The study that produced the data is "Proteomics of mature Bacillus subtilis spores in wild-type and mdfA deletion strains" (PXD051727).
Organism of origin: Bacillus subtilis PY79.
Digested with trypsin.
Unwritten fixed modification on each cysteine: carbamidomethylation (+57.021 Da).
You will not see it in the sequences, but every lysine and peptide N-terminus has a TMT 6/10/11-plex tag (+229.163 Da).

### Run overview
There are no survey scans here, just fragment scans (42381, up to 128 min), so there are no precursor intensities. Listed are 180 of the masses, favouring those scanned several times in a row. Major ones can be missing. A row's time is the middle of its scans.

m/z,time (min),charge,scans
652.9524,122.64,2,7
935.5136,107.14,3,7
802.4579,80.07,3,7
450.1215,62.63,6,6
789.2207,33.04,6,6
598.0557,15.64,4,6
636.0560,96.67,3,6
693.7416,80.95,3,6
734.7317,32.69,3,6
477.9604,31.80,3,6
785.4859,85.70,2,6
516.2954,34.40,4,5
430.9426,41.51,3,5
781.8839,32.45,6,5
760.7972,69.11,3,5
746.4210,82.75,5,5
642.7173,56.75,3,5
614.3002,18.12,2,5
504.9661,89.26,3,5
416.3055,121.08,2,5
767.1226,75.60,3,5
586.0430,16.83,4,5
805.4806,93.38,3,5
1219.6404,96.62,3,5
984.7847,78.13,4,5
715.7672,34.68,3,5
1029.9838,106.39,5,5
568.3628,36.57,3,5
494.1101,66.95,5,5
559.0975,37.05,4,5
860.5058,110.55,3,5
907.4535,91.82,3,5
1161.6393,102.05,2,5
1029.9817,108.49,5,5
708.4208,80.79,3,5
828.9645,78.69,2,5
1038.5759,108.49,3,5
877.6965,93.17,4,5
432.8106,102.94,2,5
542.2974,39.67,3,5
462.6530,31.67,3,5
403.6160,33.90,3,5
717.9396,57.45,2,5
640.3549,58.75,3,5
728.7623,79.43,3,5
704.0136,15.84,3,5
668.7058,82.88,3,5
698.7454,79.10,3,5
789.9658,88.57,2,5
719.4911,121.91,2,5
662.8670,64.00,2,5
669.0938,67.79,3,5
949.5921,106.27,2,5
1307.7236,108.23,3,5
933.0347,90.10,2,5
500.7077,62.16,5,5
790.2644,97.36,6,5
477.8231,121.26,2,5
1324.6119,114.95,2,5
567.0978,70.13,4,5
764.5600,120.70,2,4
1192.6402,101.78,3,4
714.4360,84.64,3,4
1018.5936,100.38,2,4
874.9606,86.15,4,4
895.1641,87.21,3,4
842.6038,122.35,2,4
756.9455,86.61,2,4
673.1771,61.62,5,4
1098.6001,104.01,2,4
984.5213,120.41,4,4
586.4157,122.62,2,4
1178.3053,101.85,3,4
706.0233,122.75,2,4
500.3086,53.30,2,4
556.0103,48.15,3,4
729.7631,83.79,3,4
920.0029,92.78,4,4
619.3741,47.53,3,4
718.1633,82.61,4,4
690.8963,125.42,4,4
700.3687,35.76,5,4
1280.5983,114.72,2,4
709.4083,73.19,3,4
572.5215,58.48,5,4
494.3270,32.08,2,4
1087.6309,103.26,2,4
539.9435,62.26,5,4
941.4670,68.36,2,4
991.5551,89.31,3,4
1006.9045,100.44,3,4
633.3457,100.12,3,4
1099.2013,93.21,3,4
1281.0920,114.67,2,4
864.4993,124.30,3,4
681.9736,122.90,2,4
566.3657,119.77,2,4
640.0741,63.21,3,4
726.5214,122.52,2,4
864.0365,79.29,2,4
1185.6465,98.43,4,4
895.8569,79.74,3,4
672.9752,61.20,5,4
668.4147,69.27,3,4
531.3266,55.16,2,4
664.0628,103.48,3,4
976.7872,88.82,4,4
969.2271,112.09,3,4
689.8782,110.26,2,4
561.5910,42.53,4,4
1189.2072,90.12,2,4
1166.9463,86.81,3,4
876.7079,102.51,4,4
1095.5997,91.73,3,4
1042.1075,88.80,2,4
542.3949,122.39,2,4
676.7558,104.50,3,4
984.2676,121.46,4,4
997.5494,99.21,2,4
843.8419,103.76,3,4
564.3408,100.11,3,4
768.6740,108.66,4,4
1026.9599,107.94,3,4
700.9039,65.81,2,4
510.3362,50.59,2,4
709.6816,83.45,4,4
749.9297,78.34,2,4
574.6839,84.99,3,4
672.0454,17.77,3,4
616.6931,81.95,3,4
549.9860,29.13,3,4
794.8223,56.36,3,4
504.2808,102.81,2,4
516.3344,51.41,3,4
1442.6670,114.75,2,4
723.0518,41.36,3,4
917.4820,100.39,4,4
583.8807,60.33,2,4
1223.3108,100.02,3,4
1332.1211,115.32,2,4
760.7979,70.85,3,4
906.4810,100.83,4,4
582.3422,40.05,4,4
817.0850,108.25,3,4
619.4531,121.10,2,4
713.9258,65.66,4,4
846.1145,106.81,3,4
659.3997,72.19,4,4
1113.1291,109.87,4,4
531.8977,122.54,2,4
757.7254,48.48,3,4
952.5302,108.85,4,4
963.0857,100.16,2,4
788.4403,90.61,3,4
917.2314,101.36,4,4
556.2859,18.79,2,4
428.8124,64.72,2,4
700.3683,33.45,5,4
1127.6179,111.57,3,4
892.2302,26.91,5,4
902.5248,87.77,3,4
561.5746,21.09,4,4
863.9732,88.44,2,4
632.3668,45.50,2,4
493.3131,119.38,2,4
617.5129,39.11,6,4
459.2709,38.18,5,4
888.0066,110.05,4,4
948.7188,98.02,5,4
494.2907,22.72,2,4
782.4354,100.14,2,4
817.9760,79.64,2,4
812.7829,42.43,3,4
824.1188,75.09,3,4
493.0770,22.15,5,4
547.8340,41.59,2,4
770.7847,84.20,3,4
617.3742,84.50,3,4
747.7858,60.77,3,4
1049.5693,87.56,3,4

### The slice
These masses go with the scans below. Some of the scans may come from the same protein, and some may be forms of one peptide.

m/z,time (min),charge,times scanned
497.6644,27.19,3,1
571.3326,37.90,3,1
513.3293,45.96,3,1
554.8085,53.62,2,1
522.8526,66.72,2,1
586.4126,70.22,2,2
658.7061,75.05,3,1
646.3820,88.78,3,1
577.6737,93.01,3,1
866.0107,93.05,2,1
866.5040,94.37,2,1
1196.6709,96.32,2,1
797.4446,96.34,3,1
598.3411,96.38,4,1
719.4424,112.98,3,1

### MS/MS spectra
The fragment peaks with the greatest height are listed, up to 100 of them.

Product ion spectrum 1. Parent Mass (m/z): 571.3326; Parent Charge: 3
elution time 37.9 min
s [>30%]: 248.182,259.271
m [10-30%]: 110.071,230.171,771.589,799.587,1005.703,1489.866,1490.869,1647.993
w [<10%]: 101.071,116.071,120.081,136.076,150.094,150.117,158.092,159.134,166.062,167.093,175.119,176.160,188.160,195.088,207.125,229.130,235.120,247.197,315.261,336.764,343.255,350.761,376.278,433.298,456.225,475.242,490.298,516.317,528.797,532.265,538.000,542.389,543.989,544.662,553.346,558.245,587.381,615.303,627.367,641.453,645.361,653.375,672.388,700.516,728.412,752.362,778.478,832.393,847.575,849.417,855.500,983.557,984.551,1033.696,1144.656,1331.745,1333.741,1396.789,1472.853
Plausible peptides: {"LKVPHM(+15.99)GWNR": "99%"}
Protein: Imidazole glycerol phosphate synthase subunit HisH (hisH, A0A0D1KHZ1)
What each peak is:
H immonium: 110.071
y1-NH3: 158.092
y1: 175.119
whole tag: 230.171
a1: 315.261
b1: 343.255
b2²⁺: 350.761
y3: 475.242
y4: 532.265
y5-CH4SO: 615.303
b2: 700.516
y6-CH4SO: 752.362
a3: 771.589
b3: 799.587
y7-CH4SO: 849.417
a5: 1005.703
b5: 1033.696

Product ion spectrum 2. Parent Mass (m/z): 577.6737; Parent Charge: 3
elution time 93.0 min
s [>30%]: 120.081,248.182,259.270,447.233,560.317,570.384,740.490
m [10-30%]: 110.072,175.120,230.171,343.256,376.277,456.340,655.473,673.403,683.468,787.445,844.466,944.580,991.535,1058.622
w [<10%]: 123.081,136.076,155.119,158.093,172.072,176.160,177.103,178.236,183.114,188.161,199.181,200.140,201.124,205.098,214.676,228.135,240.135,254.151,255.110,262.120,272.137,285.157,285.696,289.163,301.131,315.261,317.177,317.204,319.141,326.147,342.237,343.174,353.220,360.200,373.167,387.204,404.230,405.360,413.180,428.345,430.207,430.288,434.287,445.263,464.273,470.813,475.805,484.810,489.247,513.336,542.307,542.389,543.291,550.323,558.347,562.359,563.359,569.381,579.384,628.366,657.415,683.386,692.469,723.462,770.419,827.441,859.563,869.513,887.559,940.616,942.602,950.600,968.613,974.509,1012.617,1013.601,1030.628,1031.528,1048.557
Plausible peptides: {"LINIGFGNIISANR": "99%"}
Protein: Extracellular matrix regulatory protein A (remA, Q7WY72)
What each peak is:
F immonium: 120.081
y1-NH3: 158.093
int GN: 172.072
y1: 175.120
int GF-CO: 177.103
int IS-H2O: 183.114
int IN-CO: 200.140
int IS: 201.124
int GF: 205.098
int IN: 228.135
whole tag: 230.171
int GFG: 262.120
y2-NH3: 272.137
int NIG: 285.157
y2: 289.163
a1: 315.261
int FGN: 319.141
y3-NH3: 343.174
b1: 343.256
y3: 360.200
a2: 428.345
y4-NH3: 430.207
y4: 447.233
b2: 456.340
y5-H2O: 542.307
a3: 542.389
y5-NH3: 543.291
y5: 560.317
b3: 570.384
a4: 655.473
y6: 673.403
b4: 683.468
b5-NH3: 723.462
b5: 740.490
y7-NH3: 770.419
y7: 787.445
y8-NH3: 827.441
y8: 844.466
a6: 859.563
b6: 887.559
b7: 944.580
y9-NH3: 974.509
y9: 991.535
a8: 1030.628
y10-NH3: 1031.528
y10: 1048.557
b8: 1058.622

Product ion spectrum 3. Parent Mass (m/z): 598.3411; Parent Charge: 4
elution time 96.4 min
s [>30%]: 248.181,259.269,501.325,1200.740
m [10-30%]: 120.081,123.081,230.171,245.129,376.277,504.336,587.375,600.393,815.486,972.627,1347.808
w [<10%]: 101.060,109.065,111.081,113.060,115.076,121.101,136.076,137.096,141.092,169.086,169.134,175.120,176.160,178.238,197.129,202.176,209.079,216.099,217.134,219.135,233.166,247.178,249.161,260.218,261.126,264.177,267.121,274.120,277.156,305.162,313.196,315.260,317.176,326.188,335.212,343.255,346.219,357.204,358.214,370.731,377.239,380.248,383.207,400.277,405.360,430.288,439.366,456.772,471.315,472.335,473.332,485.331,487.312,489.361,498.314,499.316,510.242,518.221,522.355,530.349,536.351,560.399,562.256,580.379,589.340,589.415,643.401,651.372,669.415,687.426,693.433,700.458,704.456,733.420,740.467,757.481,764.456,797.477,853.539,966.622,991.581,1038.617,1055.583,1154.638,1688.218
Plausible peptides: {"LSAVSQPFLYGSFLM(+15.99)QK": "90%"}
Protein: DNA repair protein RecO (recO, P42095)
What each peak is:
F immonium: 120.081
Y immonium: 136.076
whole tag: 230.171
a1: 315.260
y3²⁺: 326.188
b1: 343.255
int PFL: 358.214
y1: 376.277
b2: 430.288
a3: 473.332
y2-NH3: 487.312
b3: 501.325
y2: 504.336
y3-CH4SO: 587.375
b4: 600.393
y3: 651.372
b5-H2O: 669.415
b5: 687.426
y4-CH4SO: 700.458
y4: 764.456
b6-H2O: 797.477
b6: 815.486
y7-CH4SO: 991.581
y7: 1055.583
y8-CH4SO: 1154.638

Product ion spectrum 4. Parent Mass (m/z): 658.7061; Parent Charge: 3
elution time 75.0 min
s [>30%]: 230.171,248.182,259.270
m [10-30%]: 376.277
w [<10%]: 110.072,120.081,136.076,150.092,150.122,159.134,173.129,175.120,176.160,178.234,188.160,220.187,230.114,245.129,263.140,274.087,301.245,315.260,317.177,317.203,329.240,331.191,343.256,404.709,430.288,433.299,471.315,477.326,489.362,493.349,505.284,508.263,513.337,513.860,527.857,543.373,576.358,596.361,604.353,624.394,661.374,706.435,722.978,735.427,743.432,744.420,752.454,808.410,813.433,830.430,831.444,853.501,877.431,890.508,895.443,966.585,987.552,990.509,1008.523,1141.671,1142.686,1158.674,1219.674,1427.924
Plausible peptides: {"SSTVGM(+15.99)SILTQFTK": "99%"}
Protein: Imidazole glycerol phosphate synthase subunit HisH (hisH, A0A0D1KHZ1)
What each peak is:
F immonium: 120.081
whole tag: 230.171
b1: 317.203
y1: 376.277
y2: 477.326
b3: 505.284
a4: 576.358
b4: 604.353
y3: 624.394
b5: 661.374
y4: 752.454
b6: 808.410
b7-CH4SO: 831.444
y5: 853.501
b7-H2O: 877.431
b7: 895.443
y6: 966.585
precursor²⁺: 987.552
b8-H2O: 990.509
b8: 1008.523

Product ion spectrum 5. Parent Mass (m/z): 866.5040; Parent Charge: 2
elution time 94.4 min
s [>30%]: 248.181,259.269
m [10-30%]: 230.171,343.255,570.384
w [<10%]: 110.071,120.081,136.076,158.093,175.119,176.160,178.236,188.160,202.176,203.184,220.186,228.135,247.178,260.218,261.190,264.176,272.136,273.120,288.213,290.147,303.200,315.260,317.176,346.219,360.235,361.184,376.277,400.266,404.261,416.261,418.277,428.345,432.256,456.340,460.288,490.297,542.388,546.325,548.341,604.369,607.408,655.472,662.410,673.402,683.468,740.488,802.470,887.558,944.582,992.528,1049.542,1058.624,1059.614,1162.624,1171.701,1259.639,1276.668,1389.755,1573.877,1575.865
Against scan 2, this peptide measures about 0.99 Da heavier. Recurring here: that scan's b2, b3, b4, b5, b6, b7, b8 and y1. Moved by the same mass: that scan's y9 to 992.528, y10 to 1049.542.
Plausible peptides: {"LINIGFGNIISAN(+0.98)R": "98%"}
Protein: Extracellular matrix regulatory protein A (remA, Q7WY72)
What each peak is:
F immonium: 120.081
y1-NH3: 158.093
y1: 175.119
whole tag: 230.171
y2-H2O: 272.136
y2-NH3: 273.120
y2: 290.147
a1: 315.260
b1: 343.255
y3: 361.184
a2: 428.345
b2: 456.340
a3: 542.388
b3: 570.384
a4: 655.472
b4: 683.468
b5: 740.488
b6: 887.558
b7: 944.582
y9: 992.528
y10: 1049.542
b8: 1058.624
y11: 1162.624
b9: 1171.701
y12-NH3: 1259.639
y12: 1276.668
y13: 1389.755

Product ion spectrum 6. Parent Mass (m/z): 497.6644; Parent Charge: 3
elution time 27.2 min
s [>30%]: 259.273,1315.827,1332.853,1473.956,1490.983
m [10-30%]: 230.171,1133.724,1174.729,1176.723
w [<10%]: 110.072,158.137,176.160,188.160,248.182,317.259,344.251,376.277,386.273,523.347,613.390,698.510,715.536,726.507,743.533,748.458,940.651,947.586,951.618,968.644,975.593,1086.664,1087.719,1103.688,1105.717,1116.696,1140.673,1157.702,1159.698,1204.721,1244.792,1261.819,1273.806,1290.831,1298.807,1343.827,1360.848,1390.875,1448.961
Plausible peptides: {"RKMLAGK": "35%", "another sequence or form": "65%"}
Protein: Uncharacterized protein (P5633_11835, A0AAX3RJN8), if the peptide is right
What each peak is:
whole tag: 230.171
y1: 376.277
b1: 386.273
a2: 715.536
b2-NH3: 726.507
b2: 743.533
y5: 748.458
y6: 1105.717
precursor: 1490.983

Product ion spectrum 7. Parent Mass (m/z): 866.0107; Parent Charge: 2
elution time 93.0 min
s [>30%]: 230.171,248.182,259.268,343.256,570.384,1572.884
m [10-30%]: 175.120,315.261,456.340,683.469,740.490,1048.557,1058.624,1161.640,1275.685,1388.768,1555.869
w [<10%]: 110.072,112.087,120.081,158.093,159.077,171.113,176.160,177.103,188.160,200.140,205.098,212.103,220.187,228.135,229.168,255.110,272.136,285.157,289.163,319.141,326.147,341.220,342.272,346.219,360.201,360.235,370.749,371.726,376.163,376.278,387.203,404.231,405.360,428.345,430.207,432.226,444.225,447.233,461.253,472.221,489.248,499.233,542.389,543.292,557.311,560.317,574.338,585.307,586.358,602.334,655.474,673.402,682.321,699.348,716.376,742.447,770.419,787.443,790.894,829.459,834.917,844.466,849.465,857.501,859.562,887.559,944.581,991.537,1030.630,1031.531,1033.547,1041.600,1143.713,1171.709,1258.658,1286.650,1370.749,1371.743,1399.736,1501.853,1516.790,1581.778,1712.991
The same neutral mass as scan 2, at another charge and at about the same time. Shared peaks include that scan's y3, y4, y5, y6, y7, y8, y9 and y10.
Plausible peptides: {"LINIGFGNIISANR": "99%"}
Protein: Extracellular matrix regulatory protein A (remA, Q7WY72)
What each peak is:
R-NH3 immonium: 112.087
F immonium: 120.081
y1-NH3: 158.093
int SA: 159.077
int IG: 171.113
y1: 175.120
int GF-CO: 177.103
int IN-CO: 200.140
int GF: 205.098
int IN: 228.135
whole tag: 230.171
y2-NH3: 272.136
int NIG: 285.157
y2: 289.163
a1: 315.261
int FGN: 319.141
int INI: 341.220
b1: 343.256
y3: 360.201
int GFGN: 376.163
a2: 428.345
y4-NH3: 430.207
int NIGF: 432.226
y4: 447.233
b2: 456.340
a3: 542.389
y5-NH3: 543.292
y5: 560.317
b3: 570.384
a4: 655.474
y6: 673.402
b4: 683.469
b5: 740.490
y7-NH3: 770.419
y7: 787.443
y8: 844.466
precursor-NH3²⁺: 857.501
a6: 859.562
b6: 887.559
b7: 944.581
y9: 991.537
a8: 1030.630
y10-NH3: 1031.531
b8-NH3: 1041.600
y10: 1048.557
b8: 1058.624
a9: 1143.713
y11: 1161.640
b9: 1171.709
y12-NH3: 1258.658
y12: 1275.685
y13-H2O: 1370.749
y13-NH3: 1371.743
y13: 1388.768

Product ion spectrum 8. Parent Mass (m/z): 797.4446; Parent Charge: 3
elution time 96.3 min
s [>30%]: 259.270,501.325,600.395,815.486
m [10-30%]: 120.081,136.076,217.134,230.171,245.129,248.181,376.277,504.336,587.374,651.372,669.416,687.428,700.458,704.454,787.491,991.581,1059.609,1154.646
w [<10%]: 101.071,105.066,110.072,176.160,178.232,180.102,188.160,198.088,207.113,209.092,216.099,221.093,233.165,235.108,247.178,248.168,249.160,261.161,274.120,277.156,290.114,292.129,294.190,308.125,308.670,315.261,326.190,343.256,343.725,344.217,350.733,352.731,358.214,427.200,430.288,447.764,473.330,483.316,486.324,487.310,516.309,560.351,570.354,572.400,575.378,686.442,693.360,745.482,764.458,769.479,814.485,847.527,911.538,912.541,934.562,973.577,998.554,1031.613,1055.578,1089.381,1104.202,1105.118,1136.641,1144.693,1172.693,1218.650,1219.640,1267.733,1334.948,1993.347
Same neutral mass as scan 3, in a different charge state and at about the same time. Recurring here: that scan's b5, b6, y1, y2, y3, y3²⁺, y4 and y7.
Plausible peptides: {"LSAVSQPFLYGSFLM(+15.99)QK": "99%"}
Protein: DNA repair protein RecO (recO, P42095)
What each peak is:
Q immonium: 101.071
F immonium: 120.081
Y immonium: 136.076
int SQ-H2O: 198.088
int SF-CO: 207.113
int SQ: 216.099
int PF-CO: 217.134
int YG: 221.093
whole tag: 230.171
int FL-CO: 233.165
int SF: 235.108
int PF: 245.129
int LY-CO: 249.160
int FL: 261.161
int GSF-H2O: 274.120
int LY: 277.156
int YGS-H2O: 290.114
int GSF: 292.129
y3-CH4SO²⁺: 294.190
int YGS: 308.125
a1: 315.261
y3²⁺: 326.190
b1: 343.256
int PFL: 358.214
y1: 376.277
b2: 430.288
a3: 473.330
b3-H2O: 483.316
y2-H2O: 486.324
y2-NH3: 487.310
b3: 501.325
y2: 504.336
a4: 572.400
y3-CH4SO: 587.374
b4: 600.395
y3: 651.372
b5-H2O: 669.416
b5: 687.428
y4-CH4SO: 700.458
y4: 764.458
a6: 787.491
b6: 815.486
y5-CH4SO: 847.527
b7: 912.541
y6-CH4SO: 934.562
y7-CH4SO: 991.581
y6: 998.554
a8: 1031.613
y7: 1055.578
b8: 1059.609
a9: 1144.693
y8-CH4SO: 1154.646
b9: 1172.693
y8: 1218.650
y9-CH4SO: 1267.733

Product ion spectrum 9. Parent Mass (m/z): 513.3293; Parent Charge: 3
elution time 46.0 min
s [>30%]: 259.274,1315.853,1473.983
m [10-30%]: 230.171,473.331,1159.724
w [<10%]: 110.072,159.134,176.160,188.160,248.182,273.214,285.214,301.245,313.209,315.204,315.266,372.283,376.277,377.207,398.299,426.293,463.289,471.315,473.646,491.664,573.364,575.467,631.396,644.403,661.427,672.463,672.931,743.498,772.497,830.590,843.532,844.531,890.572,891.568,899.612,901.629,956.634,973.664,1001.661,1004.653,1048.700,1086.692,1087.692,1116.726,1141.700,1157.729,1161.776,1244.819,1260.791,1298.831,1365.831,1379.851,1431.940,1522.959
Plausible peptides: {"M(+15.99)IFAKPK": "90%"}
Protein: Uncharacterized PIN and TRAM-domain containing protein YacL (yacL, Q06754)
What each peak is:
whole tag: 230.171
y1: 376.277
b1: 377.207
b2-CH4SO: 426.293
y2: 473.331
b3-CH4SO: 573.364
b4-CH4SO: 644.403
y3: 830.590
y4: 901.629
b5-CH4SO: 1001.661
y5: 1048.700
y6: 1161.776

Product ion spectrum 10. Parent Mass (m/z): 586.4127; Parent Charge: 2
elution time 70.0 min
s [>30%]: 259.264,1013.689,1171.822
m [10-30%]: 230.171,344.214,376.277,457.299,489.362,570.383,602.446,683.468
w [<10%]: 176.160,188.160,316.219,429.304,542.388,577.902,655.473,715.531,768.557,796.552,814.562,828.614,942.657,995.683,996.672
Plausible peptides: no confident match

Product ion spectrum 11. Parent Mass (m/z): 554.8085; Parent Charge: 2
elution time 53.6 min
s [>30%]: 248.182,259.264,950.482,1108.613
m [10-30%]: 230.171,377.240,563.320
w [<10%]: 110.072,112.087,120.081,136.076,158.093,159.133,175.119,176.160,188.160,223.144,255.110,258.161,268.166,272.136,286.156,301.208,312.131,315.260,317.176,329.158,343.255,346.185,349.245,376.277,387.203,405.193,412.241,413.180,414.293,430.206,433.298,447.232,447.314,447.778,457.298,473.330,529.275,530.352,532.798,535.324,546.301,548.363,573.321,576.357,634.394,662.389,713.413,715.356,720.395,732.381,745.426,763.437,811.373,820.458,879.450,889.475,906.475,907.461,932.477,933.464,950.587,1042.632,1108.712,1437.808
Plausible peptides: {"FWVTGNR": "99%"}
Protein: Putative 3-methyladenine DNA glycosylase (yxlJ, P94378)
What each peak is:
R-NH3 immonium: 112.087
F immonium: 120.081
y1-NH3: 158.093
y1: 175.119
whole tag: 230.171
y2-NH3: 272.136
y3-NH3: 329.158
y3: 346.185
a1: 349.245
b1: 377.240
int WVT: 387.203
y4-NH3: 430.206
y4: 447.232
y5-NH3: 529.275
a2: 535.324
y5: 546.301
b2: 563.320
a3: 634.394
b3: 662.389
y6-NH3: 715.356
y6: 732.381
b4-H2O: 745.426
b4: 763.437
b5: 820.458
precursor: 1108.613

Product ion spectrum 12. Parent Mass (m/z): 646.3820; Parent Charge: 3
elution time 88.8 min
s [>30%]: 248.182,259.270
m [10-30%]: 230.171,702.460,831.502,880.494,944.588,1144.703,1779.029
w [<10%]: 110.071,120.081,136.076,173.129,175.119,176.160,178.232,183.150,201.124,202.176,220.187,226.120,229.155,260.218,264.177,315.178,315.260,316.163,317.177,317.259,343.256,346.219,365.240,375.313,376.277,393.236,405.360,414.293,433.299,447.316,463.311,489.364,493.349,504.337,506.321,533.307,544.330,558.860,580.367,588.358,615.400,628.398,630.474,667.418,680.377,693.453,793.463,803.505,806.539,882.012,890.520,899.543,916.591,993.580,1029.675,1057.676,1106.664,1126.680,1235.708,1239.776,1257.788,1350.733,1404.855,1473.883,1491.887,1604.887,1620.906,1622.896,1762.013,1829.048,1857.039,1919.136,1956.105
Plausible peptides: {"KDELISLFSISAR": "90%"}
Protein: Uncharacterized PIN and TRAM-domain containing protein YacL (yacL, Q06754)
What each peak is:
F immonium: 120.081
y1: 175.119
whole tag: 230.171
y3-H2O: 315.178
y3-NH3: 316.163
y5: 533.307
y6: 680.377
b2: 702.460
y7: 793.463
a3: 803.505
b3: 831.502
y8: 880.494
a4: 916.591
b4: 944.588
y9: 993.580
a5: 1029.675
b5: 1057.676
y10: 1106.664
b6: 1144.703
y11: 1235.708
b7-H2O: 1239.776
b7: 1257.788
y12: 1350.733
b8: 1404.855
b9-H2O: 1473.883
b9: 1491.887

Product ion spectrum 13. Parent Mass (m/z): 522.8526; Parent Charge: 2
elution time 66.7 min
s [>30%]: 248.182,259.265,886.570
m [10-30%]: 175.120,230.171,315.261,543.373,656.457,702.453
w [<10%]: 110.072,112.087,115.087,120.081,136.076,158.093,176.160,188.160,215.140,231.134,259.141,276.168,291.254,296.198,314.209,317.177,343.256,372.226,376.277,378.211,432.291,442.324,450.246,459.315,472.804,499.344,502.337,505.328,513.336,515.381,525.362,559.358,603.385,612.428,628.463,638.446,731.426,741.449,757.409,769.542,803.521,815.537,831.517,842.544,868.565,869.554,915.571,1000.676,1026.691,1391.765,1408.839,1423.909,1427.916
Plausible peptides: {"IVTLLTR": "99%"}
Protein: DNA repair protein RecO (recO, P42095)
What each peak is:
R-NH3 immonium: 112.087
y1-NH3: 158.093
y1: 175.120
whole tag: 230.171
y2-NH3: 259.141
y2: 276.168
int VTL-H2O: 296.198
int VTL: 314.209
a1: 315.261
b1: 343.256
y3-NH3: 372.226
b2: 442.324
y4: 502.337
a3: 515.381
b3-H2O: 525.362
b3: 543.373
y5: 603.385
a4: 628.463
b4-H2O: 638.446
b4: 656.457
y6: 702.453
b5: 769.542

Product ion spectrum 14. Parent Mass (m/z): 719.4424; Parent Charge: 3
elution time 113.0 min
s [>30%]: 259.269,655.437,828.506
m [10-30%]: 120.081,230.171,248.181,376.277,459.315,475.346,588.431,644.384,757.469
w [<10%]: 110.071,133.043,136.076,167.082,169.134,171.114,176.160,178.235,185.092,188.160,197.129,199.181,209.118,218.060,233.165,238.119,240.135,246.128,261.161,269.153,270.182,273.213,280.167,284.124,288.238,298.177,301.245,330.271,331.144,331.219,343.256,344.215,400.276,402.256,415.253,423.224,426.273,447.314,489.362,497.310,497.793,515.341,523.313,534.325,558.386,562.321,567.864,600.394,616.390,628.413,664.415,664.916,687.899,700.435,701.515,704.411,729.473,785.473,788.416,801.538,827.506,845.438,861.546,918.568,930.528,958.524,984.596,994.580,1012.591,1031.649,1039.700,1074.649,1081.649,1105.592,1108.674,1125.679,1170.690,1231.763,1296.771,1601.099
Plausible peptides: {"TALELAPSLLGCLLVK": "99%"}
Protein: Putative 3-methyladenine DNA glycosylase (yxlJ, P94378)
What each peak is:
C(cam) immonium: 133.043
whole tag: 230.171
int PSL-H2O: 280.167
int PSL: 298.177
int LGC: 331.144
b1: 331.219
y1: 376.277
b2: 402.256
y2: 475.346
b3: 515.341
y3: 588.431
y9²⁺: 616.390
b4: 644.384
y10²⁺: 664.916
y11²⁺: 700.435
y4: 701.515
a5: 729.473
b5: 757.469
b6: 828.506
y5: 861.546
y6: 918.568
a8: 984.596
b8-H2O: 994.580
b8: 1012.591
y7: 1031.649
b9: 1125.679
y9: 1231.763

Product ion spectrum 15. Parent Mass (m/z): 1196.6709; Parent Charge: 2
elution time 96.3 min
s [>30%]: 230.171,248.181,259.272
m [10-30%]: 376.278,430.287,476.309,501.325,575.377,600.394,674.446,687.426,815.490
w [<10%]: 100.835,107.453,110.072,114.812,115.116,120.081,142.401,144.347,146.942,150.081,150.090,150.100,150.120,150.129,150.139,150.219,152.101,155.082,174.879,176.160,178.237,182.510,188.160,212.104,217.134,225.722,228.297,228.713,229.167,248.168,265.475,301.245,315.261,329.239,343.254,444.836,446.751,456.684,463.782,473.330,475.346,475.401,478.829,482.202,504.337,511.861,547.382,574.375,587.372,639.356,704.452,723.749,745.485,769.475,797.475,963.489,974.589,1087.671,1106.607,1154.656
Plausible peptides: {"LSAVSQPFLYGSFLM(+15.99)QK isolated at M+2": "98%"}
Protein: DNA repair protein RecO (recO, P42095)
What each peak is:
F immonium: 120.081
whole tag: 230.171
a1: 315.261
b1: 343.254
y1: 376.278
b2: 430.287
a3: 473.330
b3: 501.325
y2: 504.337
y3-CH4SO: 587.372
b4: 600.394
b5: 687.426
b6-H2O: 797.475
b6: 815.490

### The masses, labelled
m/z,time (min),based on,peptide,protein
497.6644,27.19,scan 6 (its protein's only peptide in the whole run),RKMLAGK (only a guess),"Uncharacterized protein (A0AAX3RJN8), if the peptide is right (rests on one peptide)"
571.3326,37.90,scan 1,LKVPHM(+15.99)GWNR,hisH
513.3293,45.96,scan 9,M(+15.99)IFAKPK,yacL
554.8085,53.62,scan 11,FWVTGNR,yxlJ
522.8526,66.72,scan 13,IVTLLTR,recO
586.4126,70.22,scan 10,no label,-
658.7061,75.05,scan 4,SSTVGM(+15.99)SILTQFTK,hisH
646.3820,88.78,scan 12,KDELISLFSISAR,yacL
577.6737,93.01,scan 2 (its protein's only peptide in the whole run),LINIGFGNIISANR,remA (rests on one peptide)
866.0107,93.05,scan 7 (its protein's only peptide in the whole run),LINIGFGNIISANR,remA (rests on one peptide)
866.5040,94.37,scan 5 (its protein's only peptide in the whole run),LINIGFGNIISAN(+0.98)R,remA (rests on one peptide)
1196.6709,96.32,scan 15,LSAVSQPFLYGSFLM(+15.99)QK isolated at M+2,recO
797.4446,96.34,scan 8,LSAVSQPFLYGSFLM(+15.99)QK,recO
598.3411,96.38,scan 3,LSAVSQPFLYGSFLM(+15.99)QK,recO
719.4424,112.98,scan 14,TALELAPSLLGCLLVK,yxlJ

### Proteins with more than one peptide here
- Scans 1 and 4: 2 peptides of Imidazole glycerol phosphate synthase subunit HisH (hisH, A0A0D1KHZ1). These scans cover residues 118-127 and 190-203 of its 212 residues.
- Scans 3, 8, 13 and 15: 2 peptides of DNA repair protein RecO (recO, P42095). These scans cover residues 21-27 and 46-62 of its 255 residues.
- Scans 9 and 12: 2 peptides of Uncharacterized PIN and TRAM-domain containing protein YacL (yacL, Q06754). These scans cover residues 136-148 and 354-360 of its 366 residues.
- Scans 11 and 14: 2 peptides of Putative 3-methyladenine DNA glycosylase (yxlJ, P94378). These scans cover residues 16-31 and 186-192 of its 196 residues.